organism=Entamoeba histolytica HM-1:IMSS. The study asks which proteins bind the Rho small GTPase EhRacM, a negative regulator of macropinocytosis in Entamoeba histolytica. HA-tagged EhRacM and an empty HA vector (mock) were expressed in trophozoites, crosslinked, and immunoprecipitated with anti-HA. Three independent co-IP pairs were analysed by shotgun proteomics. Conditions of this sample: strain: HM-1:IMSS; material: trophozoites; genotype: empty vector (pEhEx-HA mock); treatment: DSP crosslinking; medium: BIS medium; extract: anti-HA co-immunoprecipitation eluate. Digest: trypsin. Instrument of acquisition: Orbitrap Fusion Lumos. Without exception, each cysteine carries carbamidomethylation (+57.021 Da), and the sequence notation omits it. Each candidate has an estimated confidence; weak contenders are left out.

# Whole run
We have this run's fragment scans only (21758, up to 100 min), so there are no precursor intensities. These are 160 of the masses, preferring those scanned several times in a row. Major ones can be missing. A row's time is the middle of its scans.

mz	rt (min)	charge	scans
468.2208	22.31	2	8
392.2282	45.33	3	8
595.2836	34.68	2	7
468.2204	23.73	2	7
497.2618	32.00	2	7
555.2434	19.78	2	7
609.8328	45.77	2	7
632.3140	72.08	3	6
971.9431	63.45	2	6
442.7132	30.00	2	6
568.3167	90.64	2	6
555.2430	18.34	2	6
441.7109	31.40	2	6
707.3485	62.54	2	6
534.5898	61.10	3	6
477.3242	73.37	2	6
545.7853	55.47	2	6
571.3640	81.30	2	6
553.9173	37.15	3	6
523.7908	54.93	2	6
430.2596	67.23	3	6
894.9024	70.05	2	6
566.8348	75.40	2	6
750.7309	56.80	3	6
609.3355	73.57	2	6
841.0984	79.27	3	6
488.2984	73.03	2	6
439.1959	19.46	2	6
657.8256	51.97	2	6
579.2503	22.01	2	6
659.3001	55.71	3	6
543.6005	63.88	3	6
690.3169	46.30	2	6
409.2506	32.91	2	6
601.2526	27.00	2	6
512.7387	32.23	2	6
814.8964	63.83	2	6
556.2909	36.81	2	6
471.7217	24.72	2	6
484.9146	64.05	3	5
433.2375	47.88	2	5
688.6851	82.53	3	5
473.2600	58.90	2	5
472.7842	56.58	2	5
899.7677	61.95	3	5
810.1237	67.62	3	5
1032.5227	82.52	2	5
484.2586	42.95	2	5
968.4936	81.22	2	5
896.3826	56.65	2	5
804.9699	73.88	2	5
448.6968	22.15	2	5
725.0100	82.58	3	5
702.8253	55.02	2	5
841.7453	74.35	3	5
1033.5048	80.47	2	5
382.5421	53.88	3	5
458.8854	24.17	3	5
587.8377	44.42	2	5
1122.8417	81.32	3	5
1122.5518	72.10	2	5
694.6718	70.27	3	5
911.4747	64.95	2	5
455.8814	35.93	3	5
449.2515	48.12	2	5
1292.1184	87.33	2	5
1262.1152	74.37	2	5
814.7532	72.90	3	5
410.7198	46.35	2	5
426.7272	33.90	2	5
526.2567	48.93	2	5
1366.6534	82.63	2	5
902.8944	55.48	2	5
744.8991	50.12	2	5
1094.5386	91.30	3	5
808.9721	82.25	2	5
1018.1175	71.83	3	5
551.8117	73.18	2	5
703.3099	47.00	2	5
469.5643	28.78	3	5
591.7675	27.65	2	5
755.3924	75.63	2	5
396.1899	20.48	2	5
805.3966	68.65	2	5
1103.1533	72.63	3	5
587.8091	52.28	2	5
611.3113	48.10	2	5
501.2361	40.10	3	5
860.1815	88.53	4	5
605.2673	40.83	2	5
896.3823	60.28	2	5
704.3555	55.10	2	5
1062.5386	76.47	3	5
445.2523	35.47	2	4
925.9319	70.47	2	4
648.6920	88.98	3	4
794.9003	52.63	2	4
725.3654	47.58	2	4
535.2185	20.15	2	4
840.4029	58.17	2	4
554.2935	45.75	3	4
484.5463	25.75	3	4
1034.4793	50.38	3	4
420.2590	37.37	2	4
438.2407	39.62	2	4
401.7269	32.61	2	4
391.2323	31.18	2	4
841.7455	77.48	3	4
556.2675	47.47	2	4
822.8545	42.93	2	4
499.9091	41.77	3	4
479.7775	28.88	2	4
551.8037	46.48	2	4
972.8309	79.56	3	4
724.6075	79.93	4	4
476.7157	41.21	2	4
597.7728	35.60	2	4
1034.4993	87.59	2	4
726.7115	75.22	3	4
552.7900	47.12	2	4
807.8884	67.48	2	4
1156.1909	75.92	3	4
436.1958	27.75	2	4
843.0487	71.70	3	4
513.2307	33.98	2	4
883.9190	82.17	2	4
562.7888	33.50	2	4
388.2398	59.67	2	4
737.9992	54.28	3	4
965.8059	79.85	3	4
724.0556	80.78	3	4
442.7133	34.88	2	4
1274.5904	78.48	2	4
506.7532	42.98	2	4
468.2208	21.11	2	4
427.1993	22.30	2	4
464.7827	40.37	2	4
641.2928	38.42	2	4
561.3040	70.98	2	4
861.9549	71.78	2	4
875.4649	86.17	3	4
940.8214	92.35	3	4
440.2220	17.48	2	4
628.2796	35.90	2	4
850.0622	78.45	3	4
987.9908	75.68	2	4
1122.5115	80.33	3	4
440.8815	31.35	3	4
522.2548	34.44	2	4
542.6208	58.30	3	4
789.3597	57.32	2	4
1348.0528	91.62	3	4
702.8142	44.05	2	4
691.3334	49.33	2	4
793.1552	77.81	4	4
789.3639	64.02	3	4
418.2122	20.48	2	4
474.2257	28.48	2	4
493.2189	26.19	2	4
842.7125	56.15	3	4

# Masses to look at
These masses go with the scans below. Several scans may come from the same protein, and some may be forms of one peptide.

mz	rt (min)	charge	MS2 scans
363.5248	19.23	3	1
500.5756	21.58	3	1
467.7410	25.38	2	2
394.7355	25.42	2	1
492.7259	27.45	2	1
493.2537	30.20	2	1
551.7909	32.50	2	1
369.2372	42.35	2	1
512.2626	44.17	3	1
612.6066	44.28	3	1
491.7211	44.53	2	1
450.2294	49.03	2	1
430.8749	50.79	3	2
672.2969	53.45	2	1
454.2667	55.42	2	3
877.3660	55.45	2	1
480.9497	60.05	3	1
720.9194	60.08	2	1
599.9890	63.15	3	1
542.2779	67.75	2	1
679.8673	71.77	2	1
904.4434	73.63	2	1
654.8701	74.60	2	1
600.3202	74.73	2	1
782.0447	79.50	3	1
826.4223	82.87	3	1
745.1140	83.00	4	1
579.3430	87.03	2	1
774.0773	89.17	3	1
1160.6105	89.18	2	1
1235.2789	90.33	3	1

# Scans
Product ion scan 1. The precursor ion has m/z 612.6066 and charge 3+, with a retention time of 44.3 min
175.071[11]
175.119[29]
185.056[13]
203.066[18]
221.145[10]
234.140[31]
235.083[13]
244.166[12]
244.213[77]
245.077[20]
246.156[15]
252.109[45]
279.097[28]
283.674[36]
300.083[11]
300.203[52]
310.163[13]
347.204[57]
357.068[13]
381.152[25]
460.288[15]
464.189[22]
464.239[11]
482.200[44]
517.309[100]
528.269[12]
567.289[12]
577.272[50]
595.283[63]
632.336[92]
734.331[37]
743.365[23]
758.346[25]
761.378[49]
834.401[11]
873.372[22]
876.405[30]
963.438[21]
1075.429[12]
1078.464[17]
Fragment annotation: 175.071 int(DS-CO); 175.119 y1; 185.056 int(DS-H2O); 203.066 int(DS); 235.083 b2-NH3; 245.077 int(DE); 246.156 y2; 252.109 b2; 279.097 int(YD); 347.204 y3; 381.152 b3; 460.288 y4; 464.189 b4-H2O; 482.200 b4; 517.309 y5; 567.289 a5; 577.272 b5-H2O; 595.283 b5; 632.336 y6; 743.365 y7-H2O; 758.346 b6; 761.378 y7; 873.372 b7; 876.405 y8; 963.438 y9; 1075.429 b9; 1078.464 y10
Candidate sequences:
1. NHETLYDSDEDGLTAR: 0.99
Source protein: TLDc domain-containing protein (EHI_060440, B1N3Z9)

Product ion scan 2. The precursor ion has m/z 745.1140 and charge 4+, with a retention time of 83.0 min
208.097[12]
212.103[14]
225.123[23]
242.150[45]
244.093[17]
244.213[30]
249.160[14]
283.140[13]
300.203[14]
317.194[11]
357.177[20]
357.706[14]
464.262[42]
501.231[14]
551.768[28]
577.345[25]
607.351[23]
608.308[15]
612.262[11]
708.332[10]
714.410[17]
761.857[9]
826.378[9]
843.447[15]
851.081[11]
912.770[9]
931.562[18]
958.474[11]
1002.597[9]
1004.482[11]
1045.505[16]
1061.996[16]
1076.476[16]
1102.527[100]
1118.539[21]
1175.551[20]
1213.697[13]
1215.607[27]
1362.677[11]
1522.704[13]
Fragment annotation: 225.123 b2-NH3; 242.150 b2; 244.093 int(QD); 317.194 y3; 357.177 b3; 357.706 y6 2+; 464.262 y4; 551.768 y10 2+; 577.345 y5; 608.308 y11 2+; 612.262 b6-NH3; 708.332 y18 3+; 714.410 y6; 761.857 y13 2+; 826.378 y14 2+; 843.447 y7; 912.770 y24 3+; 958.474 y8; 1004.482 y17 2+; 1045.505 y9; 1061.996 y18 2+; 1102.527 y10; 1118.539 y19 2+; 1215.607 y11; 1362.677 y12; 1522.704 y13
Candidate sequences:
1. LQDASNLLDDKLECFIGSDEHIFAAR: 0.99
Source protein: Gamma-soluble NSF attachment protein (EHI_136210, C4M2A1)

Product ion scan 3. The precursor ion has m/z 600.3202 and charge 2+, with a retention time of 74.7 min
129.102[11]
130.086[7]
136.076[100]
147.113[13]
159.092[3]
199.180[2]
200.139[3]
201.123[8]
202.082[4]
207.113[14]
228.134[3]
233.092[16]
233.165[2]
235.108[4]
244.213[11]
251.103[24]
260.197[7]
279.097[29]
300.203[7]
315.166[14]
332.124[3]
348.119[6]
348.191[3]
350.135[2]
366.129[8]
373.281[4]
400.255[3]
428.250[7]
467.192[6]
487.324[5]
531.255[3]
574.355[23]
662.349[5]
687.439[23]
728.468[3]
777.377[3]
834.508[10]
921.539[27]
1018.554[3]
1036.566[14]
Fragment annotation: 129.102 y1-H2O; 130.086 y1-NH3; 136.076 immonium Y; 147.113 y1; 200.139 int(NL-CO); 201.123 int(IS); 202.082 int(SN); 207.113 int(SF-CO); 228.134 int(NL); 235.108 int(SF); 251.103 a2; 260.197 y2; 279.097 b2; 315.166 int(ISN); 332.124 int(DSF-H2O); 348.119 b3-H2O; 348.191 int(SFI); 350.135 int(DSF); 366.129 b3; 373.281 y3; 428.250 int(ISNL); 487.324 y4; 574.355 y5; 687.439 y6; 834.508 y7; 921.539 y8; 1018.554 y9-H2O; 1036.566 y9
Candidate sequences:
1. YDSFISNLIK: 0.99
Source protein: Uncharacterized protein (EHI_186870, C4LVQ4)

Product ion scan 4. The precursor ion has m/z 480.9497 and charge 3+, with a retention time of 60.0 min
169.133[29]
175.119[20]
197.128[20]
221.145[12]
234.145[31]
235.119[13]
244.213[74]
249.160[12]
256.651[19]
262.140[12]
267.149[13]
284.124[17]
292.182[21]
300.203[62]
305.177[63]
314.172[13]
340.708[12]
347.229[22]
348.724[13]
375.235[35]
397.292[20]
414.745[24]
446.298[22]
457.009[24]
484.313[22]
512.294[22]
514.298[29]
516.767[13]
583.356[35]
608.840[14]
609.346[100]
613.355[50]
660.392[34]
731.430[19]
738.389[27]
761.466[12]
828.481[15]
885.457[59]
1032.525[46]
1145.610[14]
Fragment annotation: 234.145 y2; 284.124 int(PAD); 314.172 int(DVV); 347.229 y3; 414.745 y8 2+; 446.298 y4; 484.313 b4; 613.355 b5; 660.392 y6; 731.430 y7; 828.481 y8
Candidate sequences:
1. KIELEPADVVLSK: 0.99
Source protein: TLDc domain-containing protein (EHI_060440, B1N3Z9)

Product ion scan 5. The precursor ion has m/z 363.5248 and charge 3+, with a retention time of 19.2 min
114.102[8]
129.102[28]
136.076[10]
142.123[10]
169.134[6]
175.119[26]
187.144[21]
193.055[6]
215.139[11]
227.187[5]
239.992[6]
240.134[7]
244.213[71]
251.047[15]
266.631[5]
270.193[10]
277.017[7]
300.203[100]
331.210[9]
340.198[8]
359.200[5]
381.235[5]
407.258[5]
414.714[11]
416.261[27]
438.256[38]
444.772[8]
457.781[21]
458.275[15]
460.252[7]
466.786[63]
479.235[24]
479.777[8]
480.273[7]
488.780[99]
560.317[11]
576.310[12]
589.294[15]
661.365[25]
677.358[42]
Fragment annotation: 175.119 y1; 215.139 a2; 331.210 y3; 359.200 y6 2+; 414.714 y7-H2O 2+; 460.252 y4; 479.235 y8-H2O 2+; 589.294 y5
Candidate sequences:
1. IEEKEEGVR: 0.90
Source protein: Uncharacterized protein (EHI_126970, C4LWX3)

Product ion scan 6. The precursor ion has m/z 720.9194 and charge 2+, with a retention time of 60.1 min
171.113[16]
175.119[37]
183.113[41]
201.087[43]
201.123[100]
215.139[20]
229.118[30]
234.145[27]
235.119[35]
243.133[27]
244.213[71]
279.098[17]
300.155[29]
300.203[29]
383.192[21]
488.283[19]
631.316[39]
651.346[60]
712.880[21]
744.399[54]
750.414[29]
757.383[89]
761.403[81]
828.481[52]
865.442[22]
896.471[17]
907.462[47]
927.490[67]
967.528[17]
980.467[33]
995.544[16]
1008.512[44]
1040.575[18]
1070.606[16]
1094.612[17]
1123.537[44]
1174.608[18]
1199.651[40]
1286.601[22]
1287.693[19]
Fragment annotation: 234.145 y2; 828.481 y8; 896.471 b8; 995.544 b9; 1070.606 y10; 1094.612 b10; 1199.651 y11
Candidate sequences:
1. KIELEPADVVLSK: 0.90
Source protein: TLDc domain-containing protein (EHI_060440, B1N3Z9)
Probable co-eluting peptide: GIPTVHSGSISM[+15.9949]DDVYEIAR/3 at m/z 721.68, with 171.113 b2; 175.119 y1; 488.283 y4; 651.346 y5; 750.414 y6; 865.442 y7; 980.467 y8

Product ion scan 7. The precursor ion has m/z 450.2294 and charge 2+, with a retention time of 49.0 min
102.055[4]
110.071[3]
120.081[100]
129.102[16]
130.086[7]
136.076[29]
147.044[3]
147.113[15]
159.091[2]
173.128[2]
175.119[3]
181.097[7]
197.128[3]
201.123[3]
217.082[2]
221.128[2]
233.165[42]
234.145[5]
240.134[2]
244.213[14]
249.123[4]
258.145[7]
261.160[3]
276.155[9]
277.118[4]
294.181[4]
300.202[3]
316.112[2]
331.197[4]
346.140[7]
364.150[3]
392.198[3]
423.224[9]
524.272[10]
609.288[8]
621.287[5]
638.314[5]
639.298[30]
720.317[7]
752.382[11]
Fragment annotation: 102.055 immonium E; 120.081 immonium F; 129.102 y1-H2O; 130.086 y1-NH3; 147.113 y1; 258.145 y2-H2O; 276.155 y2; 346.140 b3-H2O; 364.150 b3; 752.382 y6
Candidate sequences:
1. FDTFLEK: 0.30
2. TLFDEFK: 0.20

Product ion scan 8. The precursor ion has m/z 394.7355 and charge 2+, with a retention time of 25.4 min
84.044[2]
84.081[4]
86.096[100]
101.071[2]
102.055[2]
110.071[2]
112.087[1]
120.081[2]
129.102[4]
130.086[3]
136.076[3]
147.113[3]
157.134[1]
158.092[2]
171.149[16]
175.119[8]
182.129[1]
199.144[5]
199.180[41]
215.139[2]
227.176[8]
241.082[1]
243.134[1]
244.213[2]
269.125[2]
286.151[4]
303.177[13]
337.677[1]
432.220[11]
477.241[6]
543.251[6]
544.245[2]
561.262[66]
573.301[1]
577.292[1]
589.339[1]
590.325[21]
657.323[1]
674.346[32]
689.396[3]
Fragment annotation: 86.096 immonium L/I; 112.087 immonium R-NH3; 158.092 y1-NH3; 171.149 a2; 175.119 y1; 199.144 b2; 477.241 y4; 573.301 y5-NH3; 590.325 y5; 689.396 y6
Candidate sequences:
1. VVLSNTR: 0.75
Source protein: ARF GTPase activating protein, putative (EHI_069440, C4LWN2), if the peptide is right

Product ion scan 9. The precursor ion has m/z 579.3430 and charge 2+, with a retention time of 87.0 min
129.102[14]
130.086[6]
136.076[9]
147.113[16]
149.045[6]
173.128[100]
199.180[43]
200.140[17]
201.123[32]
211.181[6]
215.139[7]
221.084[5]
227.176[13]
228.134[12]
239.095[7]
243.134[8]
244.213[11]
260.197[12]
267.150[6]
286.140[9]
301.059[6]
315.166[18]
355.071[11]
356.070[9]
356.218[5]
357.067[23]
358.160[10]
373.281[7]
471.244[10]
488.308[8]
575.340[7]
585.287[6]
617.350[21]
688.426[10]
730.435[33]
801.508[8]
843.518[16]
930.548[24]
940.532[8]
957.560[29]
Fragment annotation: 129.102 y1-H2O; 130.086 y1-NH3; 147.113 y1; 173.128 a2; 200.140 int(LN-CO); 201.123 b2; 215.139 int(LE-CO); 228.134 int(LN); 243.134 int(LE); 260.197 y2; 315.166 b3; 358.160 int(LED); 373.281 y3; 471.244 int(LLED); 488.308 y4; 617.350 y5; 730.435 y6; 843.518 y7; 940.532 y8-NH3; 957.560 y8
Candidate sequences:
1. SLNLLEDLLK: 0.99
Source protein: CCR4-not transcription complex (EHI_178720, C4LUT6)
Probable co-eluting peptide: LIELLDSLLK/2 at m/z 578.86, with 227.176 b2; 356.218 b3; 575.340 y5; 688.426 y6; 801.508 y7; 930.548 y8

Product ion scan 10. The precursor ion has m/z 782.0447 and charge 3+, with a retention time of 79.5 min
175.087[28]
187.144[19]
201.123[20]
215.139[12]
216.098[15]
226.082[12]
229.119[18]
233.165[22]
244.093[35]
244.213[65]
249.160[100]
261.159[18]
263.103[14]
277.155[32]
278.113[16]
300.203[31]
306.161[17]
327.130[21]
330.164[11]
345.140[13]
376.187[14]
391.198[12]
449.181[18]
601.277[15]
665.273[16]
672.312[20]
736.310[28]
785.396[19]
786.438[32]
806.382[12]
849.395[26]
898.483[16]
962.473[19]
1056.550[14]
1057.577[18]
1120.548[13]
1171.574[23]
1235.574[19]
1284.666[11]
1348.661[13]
Fragment annotation: 249.160 a2; 277.155 b2; 327.130 int(NET-H2O); 330.164 int(TID); 345.140 int(NET); 376.187 int(IDF); 391.198 b3; 601.277 y5-CH4SO; 665.273 y5; 672.312 y6-CH4SO; 736.310 y6; 785.396 y7-CH4SO; 849.395 b7; 898.483 y8-CH4SO; 962.473 y8; 1056.550 y10-CH4SO; 1120.548 y10; 1171.574 y11-CH4SO; 1235.574 y11; 1284.666 y12-CH4SO; 1348.661 y12
Candidate sequences:
1. LYNETIDFLDSAIIAHM[+15.9949]SM[+15.9949]K: 0.90
Source protein: Gamma-soluble NSF attachment protein (EHI_136210, C4M2A1)

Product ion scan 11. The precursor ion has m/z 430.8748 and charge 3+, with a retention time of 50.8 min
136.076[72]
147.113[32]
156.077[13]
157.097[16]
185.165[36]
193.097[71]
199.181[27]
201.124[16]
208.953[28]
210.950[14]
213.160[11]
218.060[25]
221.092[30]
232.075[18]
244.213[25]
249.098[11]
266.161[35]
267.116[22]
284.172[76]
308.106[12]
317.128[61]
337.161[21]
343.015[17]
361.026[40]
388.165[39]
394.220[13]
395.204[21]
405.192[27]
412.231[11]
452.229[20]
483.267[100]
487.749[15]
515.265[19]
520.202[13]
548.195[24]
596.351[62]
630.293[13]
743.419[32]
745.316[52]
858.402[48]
Fragment annotation: 147.113 y1; 157.097 int(GV); 218.060 b2; 232.075 int(AC); 266.161 y2-H2O; 284.172 y2; 308.106 int(CF); 317.128 b3; 337.161 int(AQH); 388.165 b4; 394.220 y3-H2O; 395.204 y3-NH3; 412.231 y3; 452.229 y7 2+; 483.267 y4; 487.749 y8 2+; 520.202 a5; 548.195 b5; 596.351 y5; 743.419 y6
Candidate sequences:
1. CGVACFLAQHK: 0.99
Source protein: 40S ribosomal protein S27a, putative (EHI_036530, C4M8F6)

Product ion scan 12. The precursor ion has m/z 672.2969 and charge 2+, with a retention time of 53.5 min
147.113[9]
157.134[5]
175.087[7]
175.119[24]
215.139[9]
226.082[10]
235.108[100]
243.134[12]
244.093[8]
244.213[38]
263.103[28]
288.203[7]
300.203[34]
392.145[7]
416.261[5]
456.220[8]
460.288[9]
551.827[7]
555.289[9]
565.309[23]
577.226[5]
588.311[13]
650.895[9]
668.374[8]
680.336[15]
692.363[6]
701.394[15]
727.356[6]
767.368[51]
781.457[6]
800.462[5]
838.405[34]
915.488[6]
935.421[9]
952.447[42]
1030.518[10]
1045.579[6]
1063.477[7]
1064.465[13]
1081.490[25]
Fragment annotation: 175.119 y1; 226.082 int(EN-H2O); 235.108 a2; 244.093 int(EN); 263.103 b2; 288.203 y2; 392.145 b3; 565.309 y4; 577.226 b5; 680.336 y5; 767.368 y6; 838.405 y7; 935.421 y8-NH3; 952.447 y8; 1063.477 y9-H2O; 1064.465 y9-NH3; 1081.490 y9
Candidate sequences:
1. DFENASDNYLR: 0.99
Source protein: Gamma-soluble NSF attachment protein (EHI_136210, C4M2A1)
Probable co-eluting peptide: LAQDDVLGDAVAR/2 at m/z 671.85, with 416.261 y4; 588.311 y6; 701.394 y7; 800.462 y8; 915.488 y9; 1030.518 y10

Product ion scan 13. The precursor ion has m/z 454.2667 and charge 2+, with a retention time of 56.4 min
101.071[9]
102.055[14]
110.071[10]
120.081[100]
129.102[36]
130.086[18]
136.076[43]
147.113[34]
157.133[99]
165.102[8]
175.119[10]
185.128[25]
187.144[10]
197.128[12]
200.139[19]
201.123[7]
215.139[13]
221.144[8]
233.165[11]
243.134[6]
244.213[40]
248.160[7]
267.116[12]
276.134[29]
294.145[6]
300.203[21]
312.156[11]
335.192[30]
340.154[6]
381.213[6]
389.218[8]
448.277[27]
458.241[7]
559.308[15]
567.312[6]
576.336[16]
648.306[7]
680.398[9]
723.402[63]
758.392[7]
Fragment annotation: 101.071 immonium Q; 120.081 immonium F; 129.102 y1-H2O; 130.086 y1-NH3; 147.113 y1; 157.133 a2; 185.128 b2; 201.123 int(IS); 248.160 y2; 276.134 int(FQ); 335.192 y3; 389.218 int(LFQ); 448.277 y4; 559.308 y5-NH3; 576.336 y5; 723.402 y6
Candidate sequences:
1. ALFQISTK: 0.99
Source protein: Protein kinase, putative (EHI_148900, C4LT57)

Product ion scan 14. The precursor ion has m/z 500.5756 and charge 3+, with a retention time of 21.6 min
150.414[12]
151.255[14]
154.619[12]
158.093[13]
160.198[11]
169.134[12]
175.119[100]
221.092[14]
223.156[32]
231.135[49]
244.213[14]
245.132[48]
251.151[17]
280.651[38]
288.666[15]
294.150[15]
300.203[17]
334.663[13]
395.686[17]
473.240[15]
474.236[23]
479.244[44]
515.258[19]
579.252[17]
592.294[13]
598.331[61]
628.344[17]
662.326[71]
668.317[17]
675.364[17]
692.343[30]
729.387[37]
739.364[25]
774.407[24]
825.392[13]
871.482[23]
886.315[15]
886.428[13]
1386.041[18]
Fragment annotation: 158.093 y1-NH3; 175.119 y1; 223.156 a2; 245.132 b4 2+; 251.151 b2; 280.651 b5 2+; 395.686 b7-H2O 2+; 479.244 prec-CH4SO 3+; 515.258 y4-CH4SO; 579.252 y4; 628.344 y5-CH4SO; 692.343 y5; 729.387 y6-CH4SO
Candidate sequences:
1. HITHAM[+15.9949]TLM[+15.9949]QER: 0.99
Source protein: Uncharacterized protein (EHI_126970, C4LWX3)

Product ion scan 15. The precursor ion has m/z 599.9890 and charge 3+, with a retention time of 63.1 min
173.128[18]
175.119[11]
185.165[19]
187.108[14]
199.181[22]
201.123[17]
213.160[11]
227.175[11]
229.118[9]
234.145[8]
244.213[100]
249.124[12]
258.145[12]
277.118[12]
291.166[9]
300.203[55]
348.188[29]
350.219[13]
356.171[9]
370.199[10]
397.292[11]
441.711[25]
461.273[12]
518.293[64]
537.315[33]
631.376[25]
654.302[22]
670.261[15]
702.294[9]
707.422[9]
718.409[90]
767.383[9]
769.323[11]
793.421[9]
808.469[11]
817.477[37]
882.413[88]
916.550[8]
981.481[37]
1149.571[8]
Fragment annotation: 173.128 int(SL-CO); 185.165 a2; 187.108 int(VS); 201.123 int(SL); 213.160 b2; 229.118 int(LD); 234.145 y2; 258.145 int(SLG); 291.166 y3; 348.188 y4; 350.219 b3; 441.711 b8 2+; 461.273 y5; 518.293 y6; 631.376 y7; 654.302 b6; 718.409 y8; 767.383 b7; 817.477 y9; 882.413 b8; 916.550 y10; 981.481 b9; 1149.571 b11-H2O
Candidate sequences:
1. IVHSGCLDVVSLGLGGSK: 0.99
Source protein: Uncharacterized protein (EHI_161040, C4M2S1)

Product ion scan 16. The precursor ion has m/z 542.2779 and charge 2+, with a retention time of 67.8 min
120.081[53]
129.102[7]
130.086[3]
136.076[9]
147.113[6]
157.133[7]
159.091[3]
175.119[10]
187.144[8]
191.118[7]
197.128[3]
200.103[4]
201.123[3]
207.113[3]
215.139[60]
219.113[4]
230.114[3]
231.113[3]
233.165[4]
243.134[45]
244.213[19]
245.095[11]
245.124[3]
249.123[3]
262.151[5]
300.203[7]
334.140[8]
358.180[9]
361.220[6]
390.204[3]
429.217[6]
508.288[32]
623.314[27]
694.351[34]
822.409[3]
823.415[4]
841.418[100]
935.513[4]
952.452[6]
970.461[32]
Fragment annotation: 120.081 immonium F; 175.119 y1; 191.118 int(FA-CO); 215.139 a2; 219.113 int(FA); 243.134 b2; 245.124 y2-NH3; 262.151 y2; 334.140 int(FAD); 361.220 y3; 390.204 b3; 508.288 y4; 623.314 y5; 694.351 y6; 822.409 b7; 823.415 y7-H2O; 841.418 y7; 952.452 y8-H2O; 970.461 y8
Candidate sequences:
1. IEFADFVSR: 0.99
Source protein: Protein kinase, putative (EHI_148900, C4LT57)

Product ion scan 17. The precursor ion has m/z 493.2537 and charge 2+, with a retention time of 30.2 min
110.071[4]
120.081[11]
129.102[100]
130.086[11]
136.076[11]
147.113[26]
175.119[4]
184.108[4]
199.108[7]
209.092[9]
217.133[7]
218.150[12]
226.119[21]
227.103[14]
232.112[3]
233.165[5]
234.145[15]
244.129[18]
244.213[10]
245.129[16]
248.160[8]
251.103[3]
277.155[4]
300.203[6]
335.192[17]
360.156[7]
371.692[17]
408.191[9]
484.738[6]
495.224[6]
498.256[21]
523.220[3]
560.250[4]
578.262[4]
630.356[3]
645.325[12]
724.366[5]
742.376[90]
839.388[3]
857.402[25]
Fragment annotation: 120.081 immonium F; 129.102 y1-H2O; 130.086 y1-NH3; 136.076 immonium Y; 147.113 y1; 217.133 int(PF-CO); 226.119 b2-H2O; 227.103 b2-NH3; 244.129 b2; 245.129 int(PF); 248.160 y2; 251.103 int(YS); 335.192 y3; 360.156 int(DPF); 371.692 y6 2+; 408.191 int(PFY); 484.738 prec-NH3 2+; 495.224 int(PFYS); 498.256 y4; 523.220 int(DPFY); 645.325 y5; 724.366 y6-H2O; 742.376 y6; 839.388 b7; 857.402 y7
Candidate sequences:
1. KDPFYSTK: 0.99
Source protein: TLDc domain-containing protein (EHI_060440, B1N3Z9)

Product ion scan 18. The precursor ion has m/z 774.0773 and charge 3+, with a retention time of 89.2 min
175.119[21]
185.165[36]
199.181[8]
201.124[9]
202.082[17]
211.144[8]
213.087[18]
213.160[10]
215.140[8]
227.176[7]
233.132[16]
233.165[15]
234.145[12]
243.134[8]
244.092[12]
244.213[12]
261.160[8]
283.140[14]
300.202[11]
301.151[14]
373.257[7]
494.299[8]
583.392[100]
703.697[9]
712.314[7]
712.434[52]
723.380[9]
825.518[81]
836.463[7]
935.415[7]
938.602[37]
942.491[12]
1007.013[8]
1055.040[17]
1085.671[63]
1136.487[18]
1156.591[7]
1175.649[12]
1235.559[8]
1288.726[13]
Fragment annotation: 175.119 y1; 185.165 int(LV-CO); 199.181 int(IL-CO); 201.124 int(VT); 202.082 b2; 211.144 int(PL); 213.160 int(LV); 215.140 int(LE-CO); 227.176 int(IL); 233.165 int(FI-CO); 243.134 int(LE); 244.092 int(DQ); 261.160 int(FI); 283.140 b3-H2O; 301.151 b3; 373.257 y3; 583.392 y5; 712.434 y6; 825.518 y7; 938.602 y8; 1085.671 y9; 1136.487 b10; 1235.559 b11
Candidate sequences:
1. NSVTDQTFNEVFILEPLVVR: 0.99
Source protein: Uncharacterized protein (EHI_126970, C4LWX3)

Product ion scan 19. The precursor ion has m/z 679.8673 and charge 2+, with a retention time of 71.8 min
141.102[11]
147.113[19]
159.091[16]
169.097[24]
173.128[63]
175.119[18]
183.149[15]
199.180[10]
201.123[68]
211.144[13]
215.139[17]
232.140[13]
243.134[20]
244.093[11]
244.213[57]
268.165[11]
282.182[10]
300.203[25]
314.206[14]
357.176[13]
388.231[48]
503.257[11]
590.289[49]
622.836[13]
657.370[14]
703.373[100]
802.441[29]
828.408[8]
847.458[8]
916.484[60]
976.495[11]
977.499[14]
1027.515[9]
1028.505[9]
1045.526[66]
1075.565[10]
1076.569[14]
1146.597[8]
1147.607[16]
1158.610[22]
Fragment annotation: 173.128 a2; 175.119 y1; 201.123 b2; 215.139 int(IE-CO); 232.140 y2; 243.134 int(IE); 244.093 int(EN); 314.206 b3; 357.176 int(IEN); 388.231 y4; 503.257 y5; 590.289 y6; 703.373 y7; 802.441 y8; 916.484 y9; 1027.515 y10-H2O; 1028.505 y10-NH3; 1045.526 y10; 1158.610 y11
Candidate sequences:
1. SLIENVLSDGVGR: 0.99
Source protein: CCR4-not transcription complex (EHI_178720, C4LUT6)

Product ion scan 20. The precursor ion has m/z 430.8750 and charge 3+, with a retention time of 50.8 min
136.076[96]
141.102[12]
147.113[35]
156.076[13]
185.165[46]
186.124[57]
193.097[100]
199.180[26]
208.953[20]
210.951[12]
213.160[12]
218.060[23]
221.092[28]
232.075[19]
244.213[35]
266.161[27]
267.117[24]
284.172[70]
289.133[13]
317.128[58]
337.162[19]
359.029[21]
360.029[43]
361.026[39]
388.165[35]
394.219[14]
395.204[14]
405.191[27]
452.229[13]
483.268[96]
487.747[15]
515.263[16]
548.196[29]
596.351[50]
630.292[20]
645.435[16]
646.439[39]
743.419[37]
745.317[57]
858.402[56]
Same precursor as scan 11 and at about the same time. Recurring here: that scan's b5, y1, y2, y4, y5, y6, y7 2+ and y8 2+.
Fragment annotation: 147.113 y1; 218.060 b2; 266.161 y2-H2O; 284.172 y2; 289.133 a3; 317.128 b3; 337.162 int(AQH); 388.165 b4; 394.219 y3-H2O; 395.204 y3-NH3; 452.229 y7 2+; 483.268 y4; 487.747 y8 2+; 548.196 b5; 596.351 y5; 743.419 y6
Candidate sequences:
1. CGVACFLAQHK: 0.99
Source protein: 40S ribosomal protein S27a, putative (EHI_036530, C4M8F6)

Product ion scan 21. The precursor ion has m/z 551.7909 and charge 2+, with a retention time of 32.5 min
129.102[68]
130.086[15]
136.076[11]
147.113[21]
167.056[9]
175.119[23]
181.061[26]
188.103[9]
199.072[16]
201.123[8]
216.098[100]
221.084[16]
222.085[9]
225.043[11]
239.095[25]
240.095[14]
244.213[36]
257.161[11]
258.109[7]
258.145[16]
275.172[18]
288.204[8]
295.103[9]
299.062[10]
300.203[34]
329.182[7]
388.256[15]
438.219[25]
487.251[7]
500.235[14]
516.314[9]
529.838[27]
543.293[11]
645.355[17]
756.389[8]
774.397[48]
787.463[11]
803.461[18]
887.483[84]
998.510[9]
Fragment annotation: 129.102 y1-H2O; 130.086 y1-NH3; 147.113 y1; 188.103 a2; 199.072 b2-NH3; 216.098 b2; 257.161 y2-H2O; 258.109 int(EQ); 258.145 y2-NH3; 275.172 y2; 329.182 b3; 388.256 y3; 500.235 int(QIEE); 516.314 y4; 645.355 y5; 756.389 y6-H2O; 774.397 y6; 887.483 y7; 998.510 y8-NH3
Candidate sequences:
1. SQIEEQIQK: 0.99
Source protein: TLDc domain-containing protein (EHI_060440, B1N3Z9)

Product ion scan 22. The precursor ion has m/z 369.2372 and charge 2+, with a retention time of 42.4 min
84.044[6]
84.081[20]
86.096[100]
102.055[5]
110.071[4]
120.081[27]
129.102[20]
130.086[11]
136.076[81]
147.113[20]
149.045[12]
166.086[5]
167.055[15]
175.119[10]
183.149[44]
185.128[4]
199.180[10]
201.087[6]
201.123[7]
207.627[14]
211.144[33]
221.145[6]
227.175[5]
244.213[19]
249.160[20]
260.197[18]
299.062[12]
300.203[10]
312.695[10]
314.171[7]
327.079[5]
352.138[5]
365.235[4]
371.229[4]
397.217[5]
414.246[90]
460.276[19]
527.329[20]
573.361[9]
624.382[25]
Fragment annotation: 86.096 immonium L/I; 175.119 y1; 183.149 a2; 207.627 y4 2+; 211.144 b2; 312.695 y6 2+; 397.217 y4-NH3; 414.246 y4; 527.329 y5; 624.382 y6
Candidate sequences:
1. LPLPAAR: 0.95
Source protein: Gamma-soluble NSF attachment protein (EHI_136210, C4M2A1)

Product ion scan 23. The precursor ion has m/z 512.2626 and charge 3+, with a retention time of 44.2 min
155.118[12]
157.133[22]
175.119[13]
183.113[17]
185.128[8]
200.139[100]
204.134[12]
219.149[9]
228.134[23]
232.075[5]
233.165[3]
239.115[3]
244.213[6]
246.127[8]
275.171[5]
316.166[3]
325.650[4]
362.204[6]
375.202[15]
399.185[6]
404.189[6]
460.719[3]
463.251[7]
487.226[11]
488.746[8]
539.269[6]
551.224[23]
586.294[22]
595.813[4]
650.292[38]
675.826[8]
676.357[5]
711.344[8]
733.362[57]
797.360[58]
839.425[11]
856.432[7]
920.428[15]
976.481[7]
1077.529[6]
Fragment annotation: 157.133 a2; 185.128 b2; 204.134 y2; 275.171 y3; 362.204 y4; 463.251 y5; 487.226 b8 2+; 488.746 y9 2+; 539.269 y10 2+; 595.813 y11 2+; 675.826 y12 2+; 676.357 y7; 711.344 y13 2+; 839.425 y8; 976.481 y9; 1077.529 y10
Candidate sequences:
1. LACLTHYNVTSAGK: 0.99
Source protein: 40S ribosomal protein S27a, putative (EHI_036530, C4M8F6)

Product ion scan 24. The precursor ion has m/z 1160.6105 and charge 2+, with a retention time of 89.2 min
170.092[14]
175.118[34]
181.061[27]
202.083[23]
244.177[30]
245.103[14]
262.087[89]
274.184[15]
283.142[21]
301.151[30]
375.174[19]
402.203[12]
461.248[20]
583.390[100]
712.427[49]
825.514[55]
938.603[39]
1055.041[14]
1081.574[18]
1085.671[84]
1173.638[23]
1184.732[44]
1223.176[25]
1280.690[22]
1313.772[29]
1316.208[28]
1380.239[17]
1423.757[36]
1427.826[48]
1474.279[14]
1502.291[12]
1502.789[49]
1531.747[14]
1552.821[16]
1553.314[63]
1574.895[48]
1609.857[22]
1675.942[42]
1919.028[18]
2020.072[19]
The same neutral mass as scan 18, at another charge and at about the same time. Shared peaks include scan 18's b2, b3, y1, y5, y6, y7, y8 and y9.
Fragment annotation: 175.118 y1; 202.083 b2; 274.184 y2; 283.142 b3-H2O; 301.151 b3; 402.203 b4; 583.390 y5; 712.427 y6; 825.514 y7; 938.603 y8; 1085.671 y9; 1184.732 y10; 1313.772 y11; 1427.826 y12; 1574.895 y13; 1675.942 y14; 1919.028 y16; 2020.072 y17
Candidate sequences:
1. NSVTDQTFNEVFILEPLVVR: 0.99
Source protein: Uncharacterized protein (EHI_126970, C4LWX3)

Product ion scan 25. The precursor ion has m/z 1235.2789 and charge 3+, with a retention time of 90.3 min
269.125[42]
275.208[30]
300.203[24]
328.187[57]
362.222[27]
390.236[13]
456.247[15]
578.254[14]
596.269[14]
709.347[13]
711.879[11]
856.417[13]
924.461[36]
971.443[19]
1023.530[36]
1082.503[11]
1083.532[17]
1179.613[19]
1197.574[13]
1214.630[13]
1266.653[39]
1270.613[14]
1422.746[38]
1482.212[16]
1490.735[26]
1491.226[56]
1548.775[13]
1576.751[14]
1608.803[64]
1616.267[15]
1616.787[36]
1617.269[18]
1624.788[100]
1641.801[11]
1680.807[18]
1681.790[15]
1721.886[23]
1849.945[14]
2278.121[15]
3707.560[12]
Fragment annotation: 269.125 int(PGN); 275.208 y2; 328.187 b3; 390.236 y3; 456.247 b4; 596.269 int(PGNPTE); 711.879 y13 2+; 924.461 y7; 1023.530 y8; 1179.613 y10; 1266.653 y11; 1270.613 y22 2+; 1422.746 y13; 1482.212 y26-NH3 2+; 1490.735 y26 2+; 1491.226 y26 2+ M+1; 1608.803 y15; 1616.267 y29-NH3 2+; 1624.788 y29 2+; 1721.886 y16; 1849.945 y17; 2278.121 y20
Candidate sequences:
1. DIVQPGNPTELFDNWQQIGEGVSGVVFQCVDKK: 0.90
Source protein: Protein kinase, putative (EHI_148900, C4LT57)

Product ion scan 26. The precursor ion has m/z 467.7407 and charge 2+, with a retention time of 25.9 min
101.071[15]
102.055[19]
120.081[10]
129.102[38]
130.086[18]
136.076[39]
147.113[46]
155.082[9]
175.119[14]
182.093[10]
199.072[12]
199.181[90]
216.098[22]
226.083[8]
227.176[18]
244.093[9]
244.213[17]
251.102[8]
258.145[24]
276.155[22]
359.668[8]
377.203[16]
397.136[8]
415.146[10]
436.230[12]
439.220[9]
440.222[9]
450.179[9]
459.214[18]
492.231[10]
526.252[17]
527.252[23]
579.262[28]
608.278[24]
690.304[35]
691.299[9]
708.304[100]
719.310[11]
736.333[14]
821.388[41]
Fragment annotation: 102.055 immonium E; 129.102 y1-H2O; 130.086 y1-NH3; 147.113 y1; 199.181 a2; 227.176 b2; 258.145 y2-H2O; 276.155 y2; 377.203 y3; 492.231 y4; 579.262 y5; 708.304 y6; 821.388 y7
Candidate sequences:
1. LLESDTEK: 0.99
Source protein: Uncharacterized protein (EHI_126970, C4LWX3)

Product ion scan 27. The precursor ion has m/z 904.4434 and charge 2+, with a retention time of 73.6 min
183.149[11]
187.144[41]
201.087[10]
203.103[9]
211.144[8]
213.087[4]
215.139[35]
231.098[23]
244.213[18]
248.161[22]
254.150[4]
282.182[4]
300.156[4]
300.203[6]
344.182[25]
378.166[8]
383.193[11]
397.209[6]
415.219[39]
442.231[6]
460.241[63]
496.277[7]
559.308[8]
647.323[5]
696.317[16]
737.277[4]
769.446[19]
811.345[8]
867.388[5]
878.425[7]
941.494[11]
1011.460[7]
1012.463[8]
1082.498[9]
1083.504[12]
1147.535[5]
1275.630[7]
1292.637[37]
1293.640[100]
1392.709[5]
Fragment annotation: 203.103 a2; 213.087 b2-H2O; 231.098 b2; 248.161 y2; 378.166 b3; 383.193 int(LGDP); 442.231 y4-H2O; 460.241 y4; 559.308 y5; 737.277 b6-NH3; 769.446 y7; 867.388 b7; 941.494 y9
Candidate sequences:
1. TEFFDNLGDPIVPDTK: 0.90
Source protein: Uncharacterized protein (EHI_126970, C4LWX3)
Probable co-eluting peptide: TIEAVPIASIDGFTEDK/2 at m/z 903.46, with 215.139 b2; 344.182 b3; 415.219 b4; 696.317 y6; 811.345 y7; 1011.460 y9; 1082.498 y10; 1292.637 y12

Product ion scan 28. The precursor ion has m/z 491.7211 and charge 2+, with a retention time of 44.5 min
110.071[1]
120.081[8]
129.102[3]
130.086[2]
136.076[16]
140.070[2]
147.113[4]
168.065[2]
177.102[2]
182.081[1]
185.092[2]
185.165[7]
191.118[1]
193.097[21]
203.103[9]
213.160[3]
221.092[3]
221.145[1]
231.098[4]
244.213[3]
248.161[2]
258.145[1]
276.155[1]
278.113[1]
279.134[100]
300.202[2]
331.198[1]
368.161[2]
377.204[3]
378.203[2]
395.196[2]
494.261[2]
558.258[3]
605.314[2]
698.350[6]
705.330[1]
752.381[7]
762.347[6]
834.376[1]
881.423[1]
Fragment annotation: 120.081 immonium F; 129.102 y1-H2O; 130.086 y1-NH3; 136.076 immonium Y; 147.113 y1; 193.097 a2; 221.092 b2; 248.161 y2; 278.113 b3; 331.198 y3-CH4SO; 368.161 int(YGF); 395.196 y3; 494.261 y4-CH4SO; 558.258 y4; 698.350 y6-CH4SO; 705.330 y5; 762.347 y6
Candidate sequences:
1. GYGFYM[+15.9949]TK: 0.99
Source protein: TLDc domain-containing protein (EHI_060440, B1N3Z9)
Probable co-eluting peptide: TEFDITEK/2 at m/z 491.74, with 231.098 b2; 276.155 y2; 377.204 y3; 605.314 y5; 752.381 y6; 881.423 y7

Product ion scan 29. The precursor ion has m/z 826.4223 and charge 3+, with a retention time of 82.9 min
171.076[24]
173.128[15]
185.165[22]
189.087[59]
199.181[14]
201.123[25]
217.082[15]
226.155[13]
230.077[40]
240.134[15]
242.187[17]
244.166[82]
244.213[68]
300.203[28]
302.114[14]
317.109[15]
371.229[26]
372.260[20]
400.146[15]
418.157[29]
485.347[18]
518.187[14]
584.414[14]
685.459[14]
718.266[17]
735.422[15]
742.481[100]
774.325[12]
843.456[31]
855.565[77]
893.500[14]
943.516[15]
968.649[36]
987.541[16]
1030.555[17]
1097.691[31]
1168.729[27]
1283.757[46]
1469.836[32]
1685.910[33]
Fragment annotation: 171.076 b2-H2O; 173.128 int(TV-CO); 189.087 b2; 201.123 int(TV); 217.082 int(SE); 226.155 y2-H2O; 230.077 int(ND); 242.187 int(LK); 244.166 y2; 302.114 int(WD); 317.109 int(NDS); 371.229 int(IGTV); 372.260 y3; 400.146 b4-H2O; 418.157 b4; 485.347 y4; 518.187 int(SEWD); 584.414 y5; 685.459 y6; 735.422 y13 2+; 742.481 y7; 774.325 b8-H2O; 843.456 y15 2+; 855.565 y8; 943.516 y17 2+; 968.649 y9; 1030.555 y19 2+; 1097.691 y10; 1168.729 y11; 1283.757 y12; 1469.836 y13; 1685.910 y15
Candidate sequences:
1. STNDSSTVSEWDAEIIGTVLKPK: 0.99
Source protein: CCR4-not transcription complex (EHI_178720, C4LUT6)

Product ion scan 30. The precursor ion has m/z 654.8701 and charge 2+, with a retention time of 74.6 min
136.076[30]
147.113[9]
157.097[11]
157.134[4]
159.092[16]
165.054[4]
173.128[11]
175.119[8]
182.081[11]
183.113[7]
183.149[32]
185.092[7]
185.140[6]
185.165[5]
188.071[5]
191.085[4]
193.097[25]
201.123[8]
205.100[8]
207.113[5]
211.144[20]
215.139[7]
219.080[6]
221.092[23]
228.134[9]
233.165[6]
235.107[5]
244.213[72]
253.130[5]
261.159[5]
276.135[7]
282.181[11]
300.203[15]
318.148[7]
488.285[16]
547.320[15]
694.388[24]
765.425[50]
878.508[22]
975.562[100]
Fragment annotation: 136.076 immonium Y; 175.119 y1; 183.149 int(IP-CO); 193.097 a2; 211.144 int(IP); 215.139 int(TI); 221.092 b2; 276.135 int(AFG); 282.181 int(PLA); 488.285 y9 2+; 547.320 y5; 694.388 y6; 765.425 y7; 878.508 y8; 975.562 y9
Candidate sequences:
1. GYIPLAFGTITR: 0.99
Source protein: Protein kinase, putative (EHI_148900, C4LT57)

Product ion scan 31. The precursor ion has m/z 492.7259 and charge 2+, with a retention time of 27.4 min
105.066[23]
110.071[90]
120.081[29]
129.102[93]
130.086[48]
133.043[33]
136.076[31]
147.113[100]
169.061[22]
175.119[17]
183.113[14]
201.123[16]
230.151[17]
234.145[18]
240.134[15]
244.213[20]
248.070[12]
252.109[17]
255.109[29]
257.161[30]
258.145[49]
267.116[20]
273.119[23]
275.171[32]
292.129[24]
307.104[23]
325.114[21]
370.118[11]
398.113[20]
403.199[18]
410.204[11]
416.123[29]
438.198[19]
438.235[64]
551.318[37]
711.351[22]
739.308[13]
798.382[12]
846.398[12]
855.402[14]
Fragment annotation: 129.102 y1-H2O; 130.086 y1-NH3; 133.043 immonium C(cam); 136.076 immonium Y; 147.113 y1; 169.061 b2-H2O; 257.161 y2-H2O; 258.145 y2-NH3; 275.171 y2; 416.123 b4-H2O; 438.235 y3; 551.318 y4; 711.351 y5; 798.382 y6; 855.402 y7
Candidate sequences:
1. EGSCLYQK: 0.99
Source protein: Uncharacterized protein (EHI_161040, C4M2S1)

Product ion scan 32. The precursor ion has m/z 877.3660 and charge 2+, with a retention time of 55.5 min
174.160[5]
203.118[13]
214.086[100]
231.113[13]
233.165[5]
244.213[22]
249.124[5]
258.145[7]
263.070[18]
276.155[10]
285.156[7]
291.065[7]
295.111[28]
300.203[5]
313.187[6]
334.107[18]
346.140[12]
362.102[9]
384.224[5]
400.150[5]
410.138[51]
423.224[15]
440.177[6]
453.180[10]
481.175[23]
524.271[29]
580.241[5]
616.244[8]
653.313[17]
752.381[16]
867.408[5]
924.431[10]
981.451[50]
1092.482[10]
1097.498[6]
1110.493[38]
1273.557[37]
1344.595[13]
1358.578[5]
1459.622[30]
Fragment annotation: 231.113 b2-CH4SO; 249.124 int(TF); 258.145 y2-H2O; 263.070 int(M[+15.9949]D); 276.155 y2; 295.111 b2; 334.107 int(M[+15.9949]DA); 346.140 b3-CH4SO; 410.138 b3; 423.224 y3; 453.180 a4; 481.175 b4; 524.271 y4; 580.241 b5-CH4SO; 653.313 y5; 752.381 y6; 867.408 y7; 924.431 y8; 981.451 y9; 1092.482 y10-H2O; 1110.493 y10; 1273.557 y11; 1344.595 y12; 1459.622 y13
Candidate sequences:
1. FM[+15.9949]DAYEGGDVETFEK: 0.99
Source protein: Gamma-soluble NSF attachment protein (EHI_136210, C4M2A1)

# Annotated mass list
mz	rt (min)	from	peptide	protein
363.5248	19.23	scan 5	IEEKEEGVR	Uncharacterized protein (C4LWX3)
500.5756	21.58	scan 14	HITHAM[+15.9949]TLM[+15.9949]QER	Uncharacterized protein (C4LWX3)
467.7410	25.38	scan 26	LLESDTEK	Uncharacterized protein (C4LWX3)
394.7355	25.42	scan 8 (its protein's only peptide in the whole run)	VVLSNTR (uncertain)	ARF GTPase activating protein, putative (C4LWN2), if the peptide is right (rests on one peptide)
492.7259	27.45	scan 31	EGSCLYQK	Uncharacterized protein (C4M2S1)
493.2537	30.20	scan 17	KDPFYSTK	TLDc domain-containing protein (B1N3Z9)
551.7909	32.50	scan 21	SQIEEQIQK	TLDc domain-containing protein (B1N3Z9)
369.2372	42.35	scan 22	LPLPAAR	Gamma-soluble NSF attachment protein (C4M2A1)
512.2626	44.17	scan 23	LACLTHYNVTSAGK	40S ribosomal protein S27a, putative (C4M8F6)
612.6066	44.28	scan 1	NHETLYDSDEDGLTAR	TLDc domain-containing protein (B1N3Z9)
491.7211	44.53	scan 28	GYGFYM[+15.9949]TK	TLDc domain-containing protein (B1N3Z9)
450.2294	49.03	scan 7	FDTFLEK (only a guess)	-
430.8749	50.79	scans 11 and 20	CGVACFLAQHK	40S ribosomal protein S27a, putative (C4M8F6)
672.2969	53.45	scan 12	DFENASDNYLR	Gamma-soluble NSF attachment protein (C4M2A1)
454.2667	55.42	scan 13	ALFQISTK	Protein kinase, putative (C4LT57)
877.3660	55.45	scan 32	FM[+15.9949]DAYEGGDVETFEK	Gamma-soluble NSF attachment protein (C4M2A1)
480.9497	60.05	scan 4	KIELEPADVVLSK	TLDc domain-containing protein (B1N3Z9)
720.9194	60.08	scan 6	KIELEPADVVLSK	TLDc domain-containing protein (B1N3Z9)
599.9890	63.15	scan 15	IVHSGCLDVVSLGLGGSK	Uncharacterized protein (C4M2S1)
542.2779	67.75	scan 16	IEFADFVSR	Protein kinase, putative (C4LT57)
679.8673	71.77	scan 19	SLIENVLSDGVGR	CCR4-not transcription complex (C4LUT6)
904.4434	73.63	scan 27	TEFFDNLGDPIVPDTK	Uncharacterized protein (C4LWX3)
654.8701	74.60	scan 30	GYIPLAFGTITR	Protein kinase, putative (C4LT57)
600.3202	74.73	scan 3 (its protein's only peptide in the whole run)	YDSFISNLIK	Uncharacterized protein (C4LVQ4) (rests on one peptide)
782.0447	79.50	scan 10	LYNETIDFLDSAIIAHM[+15.9949]SM[+15.9949]K	Gamma-soluble NSF attachment protein (C4M2A1)
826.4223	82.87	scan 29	STNDSSTVSEWDAEIIGTVLKPK	CCR4-not transcription complex (C4LUT6)
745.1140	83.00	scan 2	LQDASNLLDDKLECFIGSDEHIFAAR	Gamma-soluble NSF attachment protein (C4M2A1)
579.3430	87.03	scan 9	SLNLLEDLLK	CCR4-not transcription complex (C4LUT6)
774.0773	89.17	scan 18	NSVTDQTFNEVFILEPLVVR	Uncharacterized protein (C4LWX3)
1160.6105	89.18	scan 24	NSVTDQTFNEVFILEPLVVR	Uncharacterized protein (C4LWX3)
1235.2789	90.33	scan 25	DIVQPGNPTELFDNWQQIGEGVSGVVFQCVDKK	Protein kinase, putative (C4LT57)

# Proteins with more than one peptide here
- Scans 1, 4, 6, 17, 21 and 28: 5 peptides of TLDc domain-containing protein (EHI_060440, B1N3Z9). These scans cover residues 14-22, 77-89, 107-122, 161-168 and 191-198 of its 266 residues.
- Scans 2, 10, 12, 22 and 32: 5 peptides of Gamma-soluble NSF attachment protein (EHI_136210, C4M2A1). These scans cover residues 70-87, 169-188 and 210-250 of its 360 residues.
- Scans 5, 14, 18, 24, 26 and 27: 5 peptides of Uncharacterized protein (EHI_126970, C4LWX3). These scans cover residues 189-204, 221-232, 246-254, 379-398 and 554-561 of its 917 residues.
- Scans 9, 19 and 29: 3 peptides of CCR4-not transcription complex (EHI_178720, C4LUT6). These scans cover residues 447-459, 618-640 and 1893-1902 of its 1999 residues.
- Scans 11, 20 and 23: 2 peptides of 40S ribosomal protein S27a, putative (EHI_036530, C4M8F6). These scans cover residues 87-100 and 113-123 of its 139 residues.
- Scans 13, 16, 25 and 30: 4 peptides of Protein kinase, putative (EHI_148900, C4LT57). These scans cover residues 58-69, 193-225, 406-413 and 461-469 of its 479 residues.
- Scans 15 and 31: 2 peptides of Uncharacterized protein (EHI_161040, C4M2S1). These scans cover residues 75-82 and 88-105 of its 180 residues.